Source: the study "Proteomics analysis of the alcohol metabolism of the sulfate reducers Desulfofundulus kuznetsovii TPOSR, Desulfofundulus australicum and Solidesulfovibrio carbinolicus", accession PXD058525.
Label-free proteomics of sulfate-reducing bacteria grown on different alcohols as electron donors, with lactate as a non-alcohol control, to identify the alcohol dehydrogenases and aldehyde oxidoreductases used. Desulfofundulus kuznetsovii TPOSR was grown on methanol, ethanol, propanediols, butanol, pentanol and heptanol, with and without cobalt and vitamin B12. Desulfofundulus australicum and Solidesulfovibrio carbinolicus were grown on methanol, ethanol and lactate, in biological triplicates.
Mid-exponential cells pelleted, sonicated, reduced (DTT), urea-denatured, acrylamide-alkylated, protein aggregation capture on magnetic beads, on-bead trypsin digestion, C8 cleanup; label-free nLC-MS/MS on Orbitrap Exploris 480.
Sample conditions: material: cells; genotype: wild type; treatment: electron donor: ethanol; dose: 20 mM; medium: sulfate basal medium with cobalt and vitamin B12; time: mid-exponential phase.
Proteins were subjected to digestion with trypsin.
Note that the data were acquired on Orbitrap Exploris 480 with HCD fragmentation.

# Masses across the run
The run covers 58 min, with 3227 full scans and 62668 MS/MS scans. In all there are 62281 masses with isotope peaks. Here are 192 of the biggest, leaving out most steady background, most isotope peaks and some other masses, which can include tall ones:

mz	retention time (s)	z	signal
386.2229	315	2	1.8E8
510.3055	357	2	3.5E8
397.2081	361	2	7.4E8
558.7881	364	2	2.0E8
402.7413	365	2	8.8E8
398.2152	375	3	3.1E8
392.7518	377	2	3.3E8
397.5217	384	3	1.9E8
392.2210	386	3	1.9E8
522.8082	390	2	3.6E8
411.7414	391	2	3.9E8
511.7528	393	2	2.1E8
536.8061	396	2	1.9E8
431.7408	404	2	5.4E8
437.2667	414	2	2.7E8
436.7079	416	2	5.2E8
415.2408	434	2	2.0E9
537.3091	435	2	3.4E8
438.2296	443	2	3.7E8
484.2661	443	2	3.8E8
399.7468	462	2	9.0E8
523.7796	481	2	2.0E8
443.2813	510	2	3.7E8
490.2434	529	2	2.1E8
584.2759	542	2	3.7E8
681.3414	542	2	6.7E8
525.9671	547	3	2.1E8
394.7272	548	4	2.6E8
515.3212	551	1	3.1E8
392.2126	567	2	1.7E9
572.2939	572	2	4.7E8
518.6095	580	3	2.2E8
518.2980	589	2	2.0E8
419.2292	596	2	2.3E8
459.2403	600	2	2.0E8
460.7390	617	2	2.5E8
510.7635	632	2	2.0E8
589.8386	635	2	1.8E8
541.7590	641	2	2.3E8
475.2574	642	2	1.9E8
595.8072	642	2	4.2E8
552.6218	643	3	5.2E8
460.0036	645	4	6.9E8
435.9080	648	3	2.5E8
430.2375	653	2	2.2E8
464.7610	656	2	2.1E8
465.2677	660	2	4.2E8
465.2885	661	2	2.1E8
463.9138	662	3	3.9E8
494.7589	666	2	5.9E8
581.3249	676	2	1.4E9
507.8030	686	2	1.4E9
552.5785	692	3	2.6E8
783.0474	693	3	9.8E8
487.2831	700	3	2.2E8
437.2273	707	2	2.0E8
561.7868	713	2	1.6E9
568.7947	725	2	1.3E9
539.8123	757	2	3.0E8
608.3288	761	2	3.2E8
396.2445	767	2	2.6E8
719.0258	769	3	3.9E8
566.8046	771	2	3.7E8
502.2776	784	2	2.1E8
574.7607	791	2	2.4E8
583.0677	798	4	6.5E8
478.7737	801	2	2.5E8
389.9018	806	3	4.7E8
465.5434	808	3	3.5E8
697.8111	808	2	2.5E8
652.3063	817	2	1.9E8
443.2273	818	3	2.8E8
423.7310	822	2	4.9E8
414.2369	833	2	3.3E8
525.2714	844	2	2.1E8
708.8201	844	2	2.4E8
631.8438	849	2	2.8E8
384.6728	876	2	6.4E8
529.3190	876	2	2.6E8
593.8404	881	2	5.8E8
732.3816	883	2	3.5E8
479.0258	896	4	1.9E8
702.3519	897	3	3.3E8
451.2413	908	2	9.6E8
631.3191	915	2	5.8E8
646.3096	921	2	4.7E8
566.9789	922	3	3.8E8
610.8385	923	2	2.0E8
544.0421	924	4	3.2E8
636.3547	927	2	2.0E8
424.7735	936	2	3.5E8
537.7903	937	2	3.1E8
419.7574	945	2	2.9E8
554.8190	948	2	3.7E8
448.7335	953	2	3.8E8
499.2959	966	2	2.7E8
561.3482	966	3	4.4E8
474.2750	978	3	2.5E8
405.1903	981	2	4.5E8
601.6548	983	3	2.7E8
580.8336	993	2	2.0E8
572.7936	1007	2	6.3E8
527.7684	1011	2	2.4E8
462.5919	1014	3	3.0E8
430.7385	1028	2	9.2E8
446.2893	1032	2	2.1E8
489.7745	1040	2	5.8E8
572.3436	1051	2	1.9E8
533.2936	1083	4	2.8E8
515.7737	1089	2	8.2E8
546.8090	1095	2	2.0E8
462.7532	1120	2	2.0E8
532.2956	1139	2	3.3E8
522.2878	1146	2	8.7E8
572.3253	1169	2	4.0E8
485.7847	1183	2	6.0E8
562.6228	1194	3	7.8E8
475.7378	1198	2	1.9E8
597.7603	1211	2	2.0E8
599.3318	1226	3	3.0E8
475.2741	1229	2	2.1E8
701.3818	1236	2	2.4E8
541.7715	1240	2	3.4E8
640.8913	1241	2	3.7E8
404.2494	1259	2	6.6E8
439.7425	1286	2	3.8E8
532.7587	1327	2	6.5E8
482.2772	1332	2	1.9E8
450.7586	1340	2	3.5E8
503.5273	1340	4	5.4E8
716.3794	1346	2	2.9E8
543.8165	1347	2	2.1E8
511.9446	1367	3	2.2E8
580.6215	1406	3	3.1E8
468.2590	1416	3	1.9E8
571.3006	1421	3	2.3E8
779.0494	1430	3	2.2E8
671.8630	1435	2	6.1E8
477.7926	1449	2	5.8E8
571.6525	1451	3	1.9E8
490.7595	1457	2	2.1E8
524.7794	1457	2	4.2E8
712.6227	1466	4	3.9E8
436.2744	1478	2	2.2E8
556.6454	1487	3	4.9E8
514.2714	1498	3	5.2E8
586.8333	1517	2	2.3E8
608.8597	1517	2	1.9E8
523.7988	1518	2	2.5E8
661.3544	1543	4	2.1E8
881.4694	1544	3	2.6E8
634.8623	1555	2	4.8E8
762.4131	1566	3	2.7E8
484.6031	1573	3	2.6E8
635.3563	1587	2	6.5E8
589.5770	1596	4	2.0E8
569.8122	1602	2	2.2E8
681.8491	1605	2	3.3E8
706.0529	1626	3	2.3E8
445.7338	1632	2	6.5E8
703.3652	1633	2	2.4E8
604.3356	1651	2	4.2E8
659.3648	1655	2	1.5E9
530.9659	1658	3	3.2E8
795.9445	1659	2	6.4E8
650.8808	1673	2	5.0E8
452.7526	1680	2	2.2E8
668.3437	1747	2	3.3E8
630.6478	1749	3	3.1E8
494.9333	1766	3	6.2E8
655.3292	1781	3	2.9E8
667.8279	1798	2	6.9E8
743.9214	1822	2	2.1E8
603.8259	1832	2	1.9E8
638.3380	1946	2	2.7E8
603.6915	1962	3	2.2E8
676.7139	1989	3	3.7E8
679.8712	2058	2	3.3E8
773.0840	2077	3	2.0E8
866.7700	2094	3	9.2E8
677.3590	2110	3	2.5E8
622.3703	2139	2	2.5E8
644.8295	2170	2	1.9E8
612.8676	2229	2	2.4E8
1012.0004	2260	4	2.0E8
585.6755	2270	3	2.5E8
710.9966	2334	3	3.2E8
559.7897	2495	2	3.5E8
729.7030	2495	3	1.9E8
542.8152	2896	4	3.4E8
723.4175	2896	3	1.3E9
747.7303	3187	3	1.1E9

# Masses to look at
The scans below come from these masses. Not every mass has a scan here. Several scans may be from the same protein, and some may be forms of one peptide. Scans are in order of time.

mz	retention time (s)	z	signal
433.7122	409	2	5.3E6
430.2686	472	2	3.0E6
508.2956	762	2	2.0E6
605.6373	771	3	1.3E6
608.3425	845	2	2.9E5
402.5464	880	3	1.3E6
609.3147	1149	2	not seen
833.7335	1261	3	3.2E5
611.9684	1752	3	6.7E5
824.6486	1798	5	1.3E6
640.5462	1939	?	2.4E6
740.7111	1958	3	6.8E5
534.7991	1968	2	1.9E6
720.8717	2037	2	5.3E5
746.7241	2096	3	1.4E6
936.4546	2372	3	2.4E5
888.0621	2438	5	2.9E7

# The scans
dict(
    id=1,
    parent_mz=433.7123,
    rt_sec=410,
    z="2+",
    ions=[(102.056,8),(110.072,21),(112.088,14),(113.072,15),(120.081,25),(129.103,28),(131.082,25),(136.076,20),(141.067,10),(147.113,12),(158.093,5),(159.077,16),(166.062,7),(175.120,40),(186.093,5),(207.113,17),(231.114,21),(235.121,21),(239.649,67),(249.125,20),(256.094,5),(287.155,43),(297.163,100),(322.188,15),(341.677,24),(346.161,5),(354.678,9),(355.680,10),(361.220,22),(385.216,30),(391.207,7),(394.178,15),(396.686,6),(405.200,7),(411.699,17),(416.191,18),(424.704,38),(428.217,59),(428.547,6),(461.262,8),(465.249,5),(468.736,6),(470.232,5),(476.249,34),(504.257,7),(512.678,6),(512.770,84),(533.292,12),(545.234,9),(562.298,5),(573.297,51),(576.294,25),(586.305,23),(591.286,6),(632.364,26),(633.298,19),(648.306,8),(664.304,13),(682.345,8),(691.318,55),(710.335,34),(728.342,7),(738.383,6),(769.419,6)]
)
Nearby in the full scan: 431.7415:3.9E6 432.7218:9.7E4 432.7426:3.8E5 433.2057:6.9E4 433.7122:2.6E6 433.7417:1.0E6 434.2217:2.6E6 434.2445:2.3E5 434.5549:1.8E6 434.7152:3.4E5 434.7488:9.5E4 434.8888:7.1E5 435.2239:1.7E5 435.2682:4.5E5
Proposed peptide: GTDDRFR
Chance of being right: 80%
Annotated peaks:
175.120	y1 +R
322.188	y2 +F
297.163	y4^2 +DR
354.678	y5^2 +D
405.200	y6^2 +T
159.077	b2 +GT
545.234	b5 +DDR
158.093	y1-NH3
461.262	y3-NH3
576.294	y4-NH3
691.318	y5-NH3
346.161	y5-NH3^2
396.686	y6-NH3^2
141.067	b2-H2O
256.094	b3-H2O
131.082	a2
424.704	parent-H2O^2
112.088	imm(R-NH3)
120.081	imm(F)

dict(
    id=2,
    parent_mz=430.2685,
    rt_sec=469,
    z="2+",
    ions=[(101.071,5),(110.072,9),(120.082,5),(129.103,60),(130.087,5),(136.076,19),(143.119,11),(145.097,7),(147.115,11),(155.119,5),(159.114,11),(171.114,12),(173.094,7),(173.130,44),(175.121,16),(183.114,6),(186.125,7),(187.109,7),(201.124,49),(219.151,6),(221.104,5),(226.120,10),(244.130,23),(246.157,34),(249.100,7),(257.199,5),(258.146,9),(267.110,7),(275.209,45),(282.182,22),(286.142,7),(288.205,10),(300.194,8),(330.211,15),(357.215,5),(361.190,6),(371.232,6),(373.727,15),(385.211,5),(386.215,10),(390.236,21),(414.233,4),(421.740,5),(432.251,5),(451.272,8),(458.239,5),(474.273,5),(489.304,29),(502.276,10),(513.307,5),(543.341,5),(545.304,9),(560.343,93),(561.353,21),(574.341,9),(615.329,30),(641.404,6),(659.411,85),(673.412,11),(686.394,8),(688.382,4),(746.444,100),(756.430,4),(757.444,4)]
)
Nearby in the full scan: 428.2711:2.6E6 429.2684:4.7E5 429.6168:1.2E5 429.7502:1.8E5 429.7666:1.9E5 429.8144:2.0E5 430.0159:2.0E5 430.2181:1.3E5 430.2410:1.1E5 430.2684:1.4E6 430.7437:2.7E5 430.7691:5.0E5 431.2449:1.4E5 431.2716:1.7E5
Proposed peptide: LSVAVDKK
Chance of being right: 99%
Annotated peaks:
147.115	y1 +K
275.209	y2 +K
390.236	y3 +D
489.304	y4 +V
560.343	y5 +A
659.411	y6 +V
330.211	y6^2
746.444	y7 +S
373.727	y7^2
201.124	b2 +LS
300.194	b3 +V
371.232	b4 +A
357.215	b7^2 +VDK
129.103	y1-H2O
130.087	y1-NH3
257.199	y2-H2O
641.404	y6-H2O
183.114	b2-H2O
282.182	b3-H2O
173.130	a2
143.119	int VA-CO
159.114	int SV-CO
171.114	int VA
187.109	int SV
244.130	int DK
258.146	int SVA
286.142	int AVD
385.211	int VAVD

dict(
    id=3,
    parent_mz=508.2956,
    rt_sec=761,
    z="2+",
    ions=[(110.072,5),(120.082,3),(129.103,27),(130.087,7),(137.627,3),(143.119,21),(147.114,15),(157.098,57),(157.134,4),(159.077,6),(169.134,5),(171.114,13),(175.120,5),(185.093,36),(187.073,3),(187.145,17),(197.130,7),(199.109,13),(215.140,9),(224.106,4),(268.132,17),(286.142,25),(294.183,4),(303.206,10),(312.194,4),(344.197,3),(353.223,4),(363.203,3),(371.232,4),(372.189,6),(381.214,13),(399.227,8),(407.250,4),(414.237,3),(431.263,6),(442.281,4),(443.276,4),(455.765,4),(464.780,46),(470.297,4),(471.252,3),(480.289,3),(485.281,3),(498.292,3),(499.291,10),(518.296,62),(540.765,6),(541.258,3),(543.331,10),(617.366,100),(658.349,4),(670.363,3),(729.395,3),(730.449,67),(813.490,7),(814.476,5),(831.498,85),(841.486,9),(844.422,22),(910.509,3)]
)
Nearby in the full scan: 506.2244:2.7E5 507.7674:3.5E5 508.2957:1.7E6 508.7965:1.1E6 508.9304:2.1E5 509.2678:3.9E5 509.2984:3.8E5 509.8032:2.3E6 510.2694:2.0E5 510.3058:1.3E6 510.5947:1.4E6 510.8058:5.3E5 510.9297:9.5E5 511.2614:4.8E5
Proposed peptide: SPTLVSQGVK
Chance of being right: 99%
Annotated peaks:
147.114	y1 +K
303.206	y3 +GV
431.263	y4 +Q
518.296	y5 +S
617.366	y6 +V
730.449	y7 +L
831.498	y8 +T
464.780	y9^2 +P
185.093	b2 +SP
286.142	b3 +T
399.227	b4 +L
498.292	b5 +V
129.103	y1-H2O
130.087	y1-NH3
414.237	y4-NH3
813.490	y8-H2O
814.476	y8-NH3
407.250	y8-H2O^2
268.132	b3-H2O
381.214	b4-H2O
480.289	b5-H2O
157.098	a2
371.232	a4
470.297	a5
499.291	parent-H2O^2
171.114	int PT-CO
187.145	int TL-CO
197.130	int TL-H2O
199.109	int PT
215.140	int TL
294.183	int PTL-H2O
312.194	int PTL
372.189	int VSQG

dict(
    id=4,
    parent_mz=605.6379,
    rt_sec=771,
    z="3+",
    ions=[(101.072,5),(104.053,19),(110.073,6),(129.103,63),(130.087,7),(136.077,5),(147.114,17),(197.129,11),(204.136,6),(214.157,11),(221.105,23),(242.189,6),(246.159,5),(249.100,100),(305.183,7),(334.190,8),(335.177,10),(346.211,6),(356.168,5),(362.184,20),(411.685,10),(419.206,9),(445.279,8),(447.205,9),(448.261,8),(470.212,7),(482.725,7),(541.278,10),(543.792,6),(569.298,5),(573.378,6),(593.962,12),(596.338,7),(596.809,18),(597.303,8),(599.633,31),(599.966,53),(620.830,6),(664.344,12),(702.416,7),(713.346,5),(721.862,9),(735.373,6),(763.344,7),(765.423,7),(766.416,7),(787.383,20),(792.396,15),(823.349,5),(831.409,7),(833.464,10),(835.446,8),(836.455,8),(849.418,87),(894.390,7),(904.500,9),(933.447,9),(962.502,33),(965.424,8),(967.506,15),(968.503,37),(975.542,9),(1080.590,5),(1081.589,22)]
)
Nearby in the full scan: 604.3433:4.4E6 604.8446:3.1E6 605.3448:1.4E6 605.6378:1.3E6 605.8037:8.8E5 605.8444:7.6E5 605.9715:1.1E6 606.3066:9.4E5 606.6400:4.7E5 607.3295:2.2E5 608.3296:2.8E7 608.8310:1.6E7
Proposed peptide: QLMDSHQAAMEKVAQK
Chance of being right: 99%
Annotated peaks:
147.114	y1 +K
346.211	y3 +AQ
445.279	y4 +V
573.378	y5 +K
702.416	y6 +E
833.464	y7 +M
904.500	y8 +A
975.542	y9 +A
620.830	y11^2 +HQ
664.344	y12^2 +S
721.862	y13^2 +D
787.383	y14^2 +M
129.103	y1-H2O
130.087	y1-NH3
543.792	y10-NH3^2
713.346	y13-NH3^2
356.168	b3-NH3
470.212	b4-H2O
823.349	b7-NH3
411.685	b7-H2O^2
894.390	b8-NH3
447.205	b8-H2O^2
965.424	b9-NH3
482.725	b9-H2O^2
101.072	a1
214.157	a2
599.633	parent-H2O^3
599.966	parent-NH3^3
104.053	imm(M)
110.073	imm(H)

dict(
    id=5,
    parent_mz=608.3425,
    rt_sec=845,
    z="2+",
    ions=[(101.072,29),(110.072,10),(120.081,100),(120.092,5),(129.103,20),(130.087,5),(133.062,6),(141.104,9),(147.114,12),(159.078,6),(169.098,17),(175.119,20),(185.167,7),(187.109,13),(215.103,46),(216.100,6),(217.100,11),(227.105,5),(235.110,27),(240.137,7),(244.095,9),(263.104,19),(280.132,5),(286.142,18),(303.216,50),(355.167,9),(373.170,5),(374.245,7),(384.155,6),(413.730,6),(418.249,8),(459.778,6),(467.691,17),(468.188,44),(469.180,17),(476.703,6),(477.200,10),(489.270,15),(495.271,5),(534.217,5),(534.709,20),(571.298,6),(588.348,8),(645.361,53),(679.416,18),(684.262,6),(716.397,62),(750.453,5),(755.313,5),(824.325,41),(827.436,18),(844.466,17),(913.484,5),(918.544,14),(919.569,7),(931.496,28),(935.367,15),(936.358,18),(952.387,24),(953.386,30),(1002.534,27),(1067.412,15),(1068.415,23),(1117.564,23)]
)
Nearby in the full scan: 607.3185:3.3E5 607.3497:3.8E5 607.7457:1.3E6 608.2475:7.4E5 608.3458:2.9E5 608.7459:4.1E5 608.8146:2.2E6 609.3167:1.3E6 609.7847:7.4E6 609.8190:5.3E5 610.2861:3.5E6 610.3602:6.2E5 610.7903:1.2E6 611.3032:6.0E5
Proposed peptide: APEPAAPPVPAAK
Chance of being right: 75%
Annotated peaks:
147.114	y1 +K
679.416	y7
750.453	y8 +A
918.544	y10 +PA
459.778	y10^2
169.098	b2 +AP
129.103	y1-H2O
130.087	y1-NH3
280.132	b3-H2O
141.104	a2

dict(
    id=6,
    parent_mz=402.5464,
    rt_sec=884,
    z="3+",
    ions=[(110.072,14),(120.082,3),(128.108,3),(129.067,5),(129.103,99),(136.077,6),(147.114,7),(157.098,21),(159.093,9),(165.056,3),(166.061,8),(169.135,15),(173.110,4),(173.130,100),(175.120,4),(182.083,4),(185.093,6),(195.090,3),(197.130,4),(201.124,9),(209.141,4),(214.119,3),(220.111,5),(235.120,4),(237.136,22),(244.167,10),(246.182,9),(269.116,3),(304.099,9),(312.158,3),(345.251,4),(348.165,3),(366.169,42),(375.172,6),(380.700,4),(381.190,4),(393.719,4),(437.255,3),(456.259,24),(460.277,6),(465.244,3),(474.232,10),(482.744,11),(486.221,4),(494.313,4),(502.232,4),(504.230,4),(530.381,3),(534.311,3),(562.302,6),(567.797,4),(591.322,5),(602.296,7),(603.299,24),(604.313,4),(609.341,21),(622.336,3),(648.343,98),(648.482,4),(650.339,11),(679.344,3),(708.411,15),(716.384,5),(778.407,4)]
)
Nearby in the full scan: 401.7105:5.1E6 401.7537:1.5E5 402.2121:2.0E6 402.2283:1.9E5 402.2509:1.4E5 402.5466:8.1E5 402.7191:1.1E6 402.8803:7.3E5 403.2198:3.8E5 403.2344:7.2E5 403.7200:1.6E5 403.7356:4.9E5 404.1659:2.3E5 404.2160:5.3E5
Proposed peptide: AGLWQGHPPSR
Chance of being right: 90%
Annotated peaks:
175.120	y1 +R
456.259	y4 +PPS
650.339	y6 +GH
778.407	y7 +Q
482.744	y8^2 +W
567.797	y10^2 +GL
129.067	b2 +AG
380.700	y7-H2O^2
381.190	y7-NH3^2
474.232	y8-NH3^2
110.072	imm(H)
159.093	imm(W)

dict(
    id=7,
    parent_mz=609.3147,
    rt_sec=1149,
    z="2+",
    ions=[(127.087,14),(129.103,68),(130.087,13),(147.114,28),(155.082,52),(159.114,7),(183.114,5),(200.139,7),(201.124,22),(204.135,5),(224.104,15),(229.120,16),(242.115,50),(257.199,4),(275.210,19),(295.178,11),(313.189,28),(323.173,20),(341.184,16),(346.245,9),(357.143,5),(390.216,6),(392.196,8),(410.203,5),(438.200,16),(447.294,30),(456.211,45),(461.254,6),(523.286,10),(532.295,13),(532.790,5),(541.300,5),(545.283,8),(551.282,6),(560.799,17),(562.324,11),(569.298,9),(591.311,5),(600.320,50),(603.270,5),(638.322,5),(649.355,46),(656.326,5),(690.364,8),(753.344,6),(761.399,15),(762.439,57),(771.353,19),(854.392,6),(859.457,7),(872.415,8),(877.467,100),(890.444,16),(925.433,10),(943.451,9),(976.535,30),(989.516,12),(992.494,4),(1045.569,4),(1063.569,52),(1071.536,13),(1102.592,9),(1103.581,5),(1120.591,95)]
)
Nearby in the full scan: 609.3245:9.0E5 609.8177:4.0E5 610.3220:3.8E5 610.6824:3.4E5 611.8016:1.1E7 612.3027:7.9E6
Proposed peptide: EVVEATQAWGK
Chance of being right: 90%
Annotated peaks:
147.114	y1 +K
204.135	y2 +G
390.216	y3 +W
461.254	y4 +A
690.364	y6 +TQ
761.399	y7 +A
890.444	y8 +E
989.516	y9 +V
229.120	b2 +EV
129.103	y1-H2O
130.087	y1-NH3
201.124	a2

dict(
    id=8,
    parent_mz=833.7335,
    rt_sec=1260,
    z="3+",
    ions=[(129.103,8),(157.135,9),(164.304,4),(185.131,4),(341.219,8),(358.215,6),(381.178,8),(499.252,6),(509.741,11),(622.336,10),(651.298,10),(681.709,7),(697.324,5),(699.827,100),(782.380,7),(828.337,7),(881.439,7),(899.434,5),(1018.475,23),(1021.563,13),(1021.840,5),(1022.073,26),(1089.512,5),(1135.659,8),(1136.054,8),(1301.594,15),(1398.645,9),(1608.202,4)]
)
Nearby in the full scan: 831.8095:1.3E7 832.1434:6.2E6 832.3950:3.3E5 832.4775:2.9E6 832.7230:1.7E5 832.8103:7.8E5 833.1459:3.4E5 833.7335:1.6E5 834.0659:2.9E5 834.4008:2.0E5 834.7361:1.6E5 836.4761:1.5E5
Proposed peptide: ALANEAETVTTPPDAPSEEETQAK
Chance of being right: 90%
Annotated peaks:
1018.475	y9
509.741	y9^2
1089.512	y10 +A
1301.594	y12 +PD
651.298	y12^2
1398.645	y13 +P
699.827	y13^2
185.131	b2 +AL
499.252	b5 +ANE
129.103	y1-H2O
782.380	b8-H2O
881.439	b9-H2O
157.135	a2
381.178	int PPDA

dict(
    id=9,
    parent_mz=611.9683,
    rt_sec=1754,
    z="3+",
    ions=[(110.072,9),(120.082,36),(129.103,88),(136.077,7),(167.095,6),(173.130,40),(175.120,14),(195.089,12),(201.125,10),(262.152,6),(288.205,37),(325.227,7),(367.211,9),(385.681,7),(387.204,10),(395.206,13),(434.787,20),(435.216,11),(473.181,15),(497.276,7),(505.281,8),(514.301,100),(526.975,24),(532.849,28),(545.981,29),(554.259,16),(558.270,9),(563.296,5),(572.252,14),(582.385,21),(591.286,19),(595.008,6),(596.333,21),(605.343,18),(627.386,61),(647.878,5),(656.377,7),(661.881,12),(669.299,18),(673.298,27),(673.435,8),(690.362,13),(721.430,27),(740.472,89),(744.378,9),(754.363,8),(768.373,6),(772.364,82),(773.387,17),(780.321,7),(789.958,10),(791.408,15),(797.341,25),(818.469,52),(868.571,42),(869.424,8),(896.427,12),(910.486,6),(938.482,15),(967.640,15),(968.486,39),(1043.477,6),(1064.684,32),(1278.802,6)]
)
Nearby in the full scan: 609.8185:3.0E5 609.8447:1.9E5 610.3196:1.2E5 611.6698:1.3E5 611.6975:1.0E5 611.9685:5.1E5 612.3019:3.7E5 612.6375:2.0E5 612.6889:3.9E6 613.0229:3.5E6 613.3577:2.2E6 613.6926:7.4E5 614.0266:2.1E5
Proposed peptide: RDGYVVTFVQDYESR
Chance of being right: 99%
Annotated peaks:
175.120	y1 +R
262.152	y2 +S
554.259	y4 +YE
797.341	y6 +QD
896.427	y7 +V
1043.477	y8 +F
591.286	b5
690.362	b6 +V
791.408	b7 +T
938.482	b8 +F
780.321	y6-NH3
773.387	b7-H2O
387.204	b7-H2O^2
563.296	a5
910.486	a8
120.082	imm(F)
136.077	imm(Y)
Probable second peptide in the scan: SLGHYDVPVKLLPELR (3+), giving b2 201.125, y2 288.205, b4 395.206, y4 514.301, b5 558.270, y5 627.386, b6 673.298, y6 740.472, b7 772.364, y7 868.571, b8 869.424, y8 967.640, b9 968.486, y9 1064.684

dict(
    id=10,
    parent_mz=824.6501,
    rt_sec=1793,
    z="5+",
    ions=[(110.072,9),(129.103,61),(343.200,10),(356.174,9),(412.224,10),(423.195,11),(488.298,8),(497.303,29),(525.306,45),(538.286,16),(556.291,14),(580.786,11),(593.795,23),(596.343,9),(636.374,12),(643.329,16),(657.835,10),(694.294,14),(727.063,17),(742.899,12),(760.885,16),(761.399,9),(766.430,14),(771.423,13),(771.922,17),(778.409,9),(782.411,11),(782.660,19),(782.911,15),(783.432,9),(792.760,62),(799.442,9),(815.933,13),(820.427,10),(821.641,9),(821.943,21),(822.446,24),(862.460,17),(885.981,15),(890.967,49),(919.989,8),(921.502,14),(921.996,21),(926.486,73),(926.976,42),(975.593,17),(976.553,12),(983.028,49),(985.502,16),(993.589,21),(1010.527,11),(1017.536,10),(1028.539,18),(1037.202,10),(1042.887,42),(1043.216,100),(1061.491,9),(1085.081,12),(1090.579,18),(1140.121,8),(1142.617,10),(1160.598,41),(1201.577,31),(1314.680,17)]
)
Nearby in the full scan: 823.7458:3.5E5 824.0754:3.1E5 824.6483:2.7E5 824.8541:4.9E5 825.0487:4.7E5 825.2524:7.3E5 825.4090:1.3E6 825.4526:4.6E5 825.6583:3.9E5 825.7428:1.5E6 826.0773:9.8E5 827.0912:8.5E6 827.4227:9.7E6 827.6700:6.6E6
Proposed peptide: AFHSLPLKVPPTPEDHAILDVAQTGPVKPGVSPFATDAAK
Chance of being right: 90%
Annotated peaks:
820.427	y8
1160.598	y12
742.899	y15^2 +PVK
771.423	y16^2 +G
821.943	y17^2 +T
885.981	y18^2 +Q
921.502	y19^2 +A
1028.539	y21^2 +DV
1085.081	y22^2 +L
1010.527	y30^3
1042.887	y31^3 +P
356.174	b3 +AFH
556.291	b5 +SL
766.430	b7 +PL
993.589	b9 +KV
497.303	b9^2
727.063	b20^3
129.103	y1-H2O
538.286	b5-H2O
975.593	b9-H2O
976.553	b9-NH3
488.298	b9-H2O^2
636.374	b12-NH3^2
110.072	imm(H)
771.922	y16^2+i
822.446	y17^2+i
921.996	y19^2+i
1043.216	y31^3+i

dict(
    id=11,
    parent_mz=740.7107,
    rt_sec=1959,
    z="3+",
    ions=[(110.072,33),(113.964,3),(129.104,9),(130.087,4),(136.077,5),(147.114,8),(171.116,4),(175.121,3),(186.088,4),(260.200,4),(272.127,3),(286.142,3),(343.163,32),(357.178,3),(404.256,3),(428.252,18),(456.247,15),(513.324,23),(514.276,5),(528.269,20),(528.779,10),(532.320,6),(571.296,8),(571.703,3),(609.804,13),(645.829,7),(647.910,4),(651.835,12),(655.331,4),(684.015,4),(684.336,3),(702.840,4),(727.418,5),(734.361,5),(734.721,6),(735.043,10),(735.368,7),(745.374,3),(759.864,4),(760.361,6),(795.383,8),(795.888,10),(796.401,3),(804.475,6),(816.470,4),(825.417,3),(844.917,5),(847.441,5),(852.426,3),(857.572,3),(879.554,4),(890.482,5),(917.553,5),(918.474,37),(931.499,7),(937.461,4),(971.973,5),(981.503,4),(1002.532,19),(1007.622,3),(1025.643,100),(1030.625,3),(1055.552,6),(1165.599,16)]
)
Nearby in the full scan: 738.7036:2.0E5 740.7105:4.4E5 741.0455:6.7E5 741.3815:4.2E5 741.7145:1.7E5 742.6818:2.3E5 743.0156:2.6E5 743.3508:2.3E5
Proposed peptide: GRIEDYLAHYADNAVQGSLK
Chance of being right: 99%
Annotated peaks:
147.114	y1 +K
260.200	y2 +L
404.256	y4 +GS
532.320	y5 +Q
816.470	y8 +NAV
931.499	y9 +D
1002.532	y10 +A
1165.599	y11 +Y
651.835	y12^2 +H
825.417	y15^2 +YLA
571.296	b5
734.361	b6 +Y
847.441	b7 +L
918.474	b8 +A
1055.552	b9 +H
528.269	b9^2
609.804	b10^2 +Y
702.840	b12^2 +AD
759.864	b13^2 +N
795.383	b14^2 +A
844.917	b15^2 +V
937.461	b17^2 +QG
129.104	y1-H2O
130.087	y1-NH3
971.973	b18-H2O^2
890.482	a8
734.721	parent-H2O^3
735.043	parent-NH3^3
171.116	int AV
186.088	int NA
110.072	imm(H)
136.077	imm(Y)
760.361	b13^2+i
795.888	b14^2+i

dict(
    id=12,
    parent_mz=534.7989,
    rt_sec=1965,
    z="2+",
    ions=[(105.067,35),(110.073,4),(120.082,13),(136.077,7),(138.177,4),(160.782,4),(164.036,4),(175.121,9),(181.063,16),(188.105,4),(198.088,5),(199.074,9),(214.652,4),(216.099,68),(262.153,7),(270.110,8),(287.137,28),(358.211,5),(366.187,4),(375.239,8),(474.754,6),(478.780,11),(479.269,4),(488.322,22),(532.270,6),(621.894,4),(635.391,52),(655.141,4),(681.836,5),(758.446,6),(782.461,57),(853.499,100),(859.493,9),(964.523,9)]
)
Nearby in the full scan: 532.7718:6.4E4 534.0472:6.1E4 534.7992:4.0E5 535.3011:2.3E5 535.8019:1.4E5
Proposed peptide: SQAFFLLSR
Chance of being right: 99%
Annotated peaks:
175.121	y1 +R
262.153	y2 +S
375.239	y3 +L
488.322	y4 +L
635.391	y5 +F
782.461	y6 +F
853.499	y7 +A
216.099	b2 +SQ
287.137	b3 +A
358.211	y3-NH3
964.523	y8-NH3
198.088	b2-H2O
199.074	b2-NH3
270.110	b3-NH3
188.105	a2
479.269	int AFFL
120.082	imm(F)

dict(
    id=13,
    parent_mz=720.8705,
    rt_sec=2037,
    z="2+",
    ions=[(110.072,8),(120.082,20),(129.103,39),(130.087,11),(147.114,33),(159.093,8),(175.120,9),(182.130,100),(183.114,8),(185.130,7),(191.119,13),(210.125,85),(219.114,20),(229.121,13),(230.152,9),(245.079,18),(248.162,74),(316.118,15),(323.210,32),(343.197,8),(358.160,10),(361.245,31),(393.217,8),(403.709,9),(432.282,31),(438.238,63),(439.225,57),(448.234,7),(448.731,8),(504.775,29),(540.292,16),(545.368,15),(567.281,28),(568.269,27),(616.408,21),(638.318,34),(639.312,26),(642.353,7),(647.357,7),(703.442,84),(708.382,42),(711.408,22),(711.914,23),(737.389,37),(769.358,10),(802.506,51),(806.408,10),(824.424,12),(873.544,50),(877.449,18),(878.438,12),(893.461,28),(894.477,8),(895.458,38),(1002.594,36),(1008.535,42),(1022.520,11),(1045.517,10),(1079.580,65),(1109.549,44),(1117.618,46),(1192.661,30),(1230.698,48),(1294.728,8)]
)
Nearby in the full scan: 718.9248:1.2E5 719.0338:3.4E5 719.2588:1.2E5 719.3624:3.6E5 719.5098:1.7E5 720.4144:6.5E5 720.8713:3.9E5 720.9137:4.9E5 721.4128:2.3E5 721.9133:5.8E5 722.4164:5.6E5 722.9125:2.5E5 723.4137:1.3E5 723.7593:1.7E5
Proposed peptide: FAISEGQPFAAFR
Chance of being right: 90%
Annotated peaks:
175.120	y1 +R
393.217	y3 +AF
708.382	y6 +PFA
893.461	y8 +GQ
1022.520	y9 +E
1109.549	y10 +S
219.114	b2 +FA
638.318	y12-H2O^2
191.119	a2
120.082	imm(F)

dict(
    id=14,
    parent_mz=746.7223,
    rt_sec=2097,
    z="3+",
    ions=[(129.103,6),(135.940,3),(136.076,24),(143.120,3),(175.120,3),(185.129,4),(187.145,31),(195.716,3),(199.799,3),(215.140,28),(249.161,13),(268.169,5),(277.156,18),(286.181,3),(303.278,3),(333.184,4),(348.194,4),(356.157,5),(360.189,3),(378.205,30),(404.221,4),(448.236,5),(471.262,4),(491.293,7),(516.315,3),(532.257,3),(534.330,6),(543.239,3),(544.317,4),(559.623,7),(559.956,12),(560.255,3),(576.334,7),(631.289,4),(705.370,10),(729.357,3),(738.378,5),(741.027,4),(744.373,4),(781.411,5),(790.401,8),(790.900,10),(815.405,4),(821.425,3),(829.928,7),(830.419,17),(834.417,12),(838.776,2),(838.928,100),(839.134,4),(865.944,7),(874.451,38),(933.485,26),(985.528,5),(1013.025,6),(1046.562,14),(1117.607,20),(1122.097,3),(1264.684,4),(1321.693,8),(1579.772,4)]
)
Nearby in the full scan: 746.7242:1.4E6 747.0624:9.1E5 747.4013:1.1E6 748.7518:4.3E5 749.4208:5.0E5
Proposed peptide: TLYLAPSGNGFAIVEEKWSR
Chance of being right: 90%
Annotated peaks:
175.120	y1 +R
448.236	y3 +WS
576.334	y4 +K
705.370	y5 +E
834.417	y6 +E
933.485	y7 +V
1046.562	y8 +I
1117.607	y9 +A
1264.684	y10 +F
1321.693	y11 +G
1579.772	y14 +SGN
790.401	y14^2
838.928	y15^2 +P
874.451	y16^2 +A
215.140	b2 +TL
378.205	b3 +Y
491.293	b4 +L
738.378	y13-NH3^2
781.411	y14-H2O^2
829.928	y15-H2O^2
830.419	y15-NH3^2
865.944	y16-NH3^2
360.189	b3-H2O
544.317	b5-H2O
187.145	a2
185.129	int LA
249.161	int LY-CO
277.156	int LY
348.194	int YLA
356.157	int PSGN
136.076	imm(Y)
790.900	y14^2+i

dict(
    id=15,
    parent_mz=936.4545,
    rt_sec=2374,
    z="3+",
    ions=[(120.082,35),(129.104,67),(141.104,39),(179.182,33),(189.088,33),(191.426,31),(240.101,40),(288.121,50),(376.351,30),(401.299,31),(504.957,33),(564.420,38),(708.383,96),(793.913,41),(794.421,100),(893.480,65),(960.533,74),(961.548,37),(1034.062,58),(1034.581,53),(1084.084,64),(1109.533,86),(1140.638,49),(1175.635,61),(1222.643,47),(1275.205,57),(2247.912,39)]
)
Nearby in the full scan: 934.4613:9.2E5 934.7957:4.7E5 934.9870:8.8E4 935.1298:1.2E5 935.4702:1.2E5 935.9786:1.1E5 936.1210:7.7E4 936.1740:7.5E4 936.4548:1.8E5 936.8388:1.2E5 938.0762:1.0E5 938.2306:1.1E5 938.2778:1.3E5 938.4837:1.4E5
Proposed peptide: SEAFFGFHDAEKFAISEGQPFAAFR at M+1
Chance of being right: 60%
Annotated peaks:
708.383	y6
893.480	y8 +GQ
1109.533	y10 +SE
1222.643	y11 +I
288.121	b3 +SEA
189.088	a2
120.082	imm(F)

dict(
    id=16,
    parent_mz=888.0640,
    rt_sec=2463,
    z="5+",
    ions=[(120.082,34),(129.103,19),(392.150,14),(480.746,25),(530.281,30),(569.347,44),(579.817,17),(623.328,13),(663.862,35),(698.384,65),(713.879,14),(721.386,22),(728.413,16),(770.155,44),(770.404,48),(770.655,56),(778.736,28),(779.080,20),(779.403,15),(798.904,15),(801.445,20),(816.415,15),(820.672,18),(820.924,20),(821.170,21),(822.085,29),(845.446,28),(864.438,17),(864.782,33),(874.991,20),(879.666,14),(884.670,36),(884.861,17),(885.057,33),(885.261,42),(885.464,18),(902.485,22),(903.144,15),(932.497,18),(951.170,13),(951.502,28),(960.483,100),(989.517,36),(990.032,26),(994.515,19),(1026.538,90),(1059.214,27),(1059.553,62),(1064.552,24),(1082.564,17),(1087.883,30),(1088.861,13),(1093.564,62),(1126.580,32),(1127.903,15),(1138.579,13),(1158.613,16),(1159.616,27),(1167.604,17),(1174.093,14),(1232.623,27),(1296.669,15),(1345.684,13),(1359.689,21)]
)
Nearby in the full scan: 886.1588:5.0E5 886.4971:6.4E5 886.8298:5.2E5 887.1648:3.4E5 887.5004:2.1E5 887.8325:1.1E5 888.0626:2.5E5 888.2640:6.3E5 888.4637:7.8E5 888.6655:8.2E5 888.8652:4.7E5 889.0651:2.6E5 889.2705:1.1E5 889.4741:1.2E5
Proposed peptide: unidentified

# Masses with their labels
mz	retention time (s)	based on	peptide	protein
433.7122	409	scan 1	GTDDRFR (uncertain)	L,D-TPase catalytic domain-containing protein (A0A4V0YRD1), if the peptide is right
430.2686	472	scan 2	LSVAVDKK	L,D-TPase catalytic domain-containing protein (A0A4V0YRD1)
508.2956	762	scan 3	SPTLVSQGVK	L,D-TPase catalytic domain-containing protein (A0A4V0YRD1)
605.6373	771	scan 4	QLMDSHQAAMEKVAQK	L,D-TPase catalytic domain-containing protein (A0A4V0YRD1)
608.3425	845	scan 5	APEPAAPPVPAAK (uncertain)	L,D-TPase catalytic domain-containing protein (A0A4V0YRD1), if the peptide is right
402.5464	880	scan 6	AGLWQGHPPSR	L,D-TPase catalytic domain-containing protein (A0A4V0YRD1)
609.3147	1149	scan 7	EVVEATQAWGK	L,D-TPase catalytic domain-containing protein (A0A4V0YRD1)
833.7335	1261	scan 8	ALANEAETVTTPPDAPSEEETQAK	L,D-TPase catalytic domain-containing protein (A0A4V0YRD1)
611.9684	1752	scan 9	RDGYVVTFVQDYESR	L,D-TPase catalytic domain-containing protein (A0A4V0YRD1)
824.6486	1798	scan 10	AFHSLPLKVPPTPEDHAILDVAQTGPVKPGVSPFATDAAK	L,D-TPase catalytic domain-containing protein (A0A4V0YRD1)
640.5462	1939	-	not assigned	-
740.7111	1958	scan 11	GRIEDYLAHYADNAVQGSLK	L,D-TPase catalytic domain-containing protein (A0A4V0YRD1)
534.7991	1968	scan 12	SQAFFLLSR	L,D-TPase catalytic domain-containing protein (A0A4V0YRD1)
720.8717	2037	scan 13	FAISEGQPFAAFR	L,D-TPase catalytic domain-containing protein (A0A4V0YRD1)
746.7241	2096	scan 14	TLYLAPSGNGFAIVEEKWSR	L,D-TPase catalytic domain-containing protein (A0A4V0YRD1)
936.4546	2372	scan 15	SEAFFGFHDAEKFAISEGQPFAAFR at M+1 (uncertain)	L,D-TPase catalytic domain-containing protein (A0A4V0YRD1), if the peptide is right
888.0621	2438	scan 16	not assigned	-

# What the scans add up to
- Scans 2, 3, 4, 6, 7, 8, 9, 10, 11, 12, 13 and 14: 12 peptides of L,D-TPase catalytic domain-containing protein (C3Y92_19920, A0A4V0YRD1, Solidesulfovibrio carbinolicus). These scans cover residues 38-54, 186-196, 214-226, 265-274, 309-388, 472-491, 501-511, 705-719 and 729-748 of its 749 residues. Scans 1, 5 and 15 may belong here too.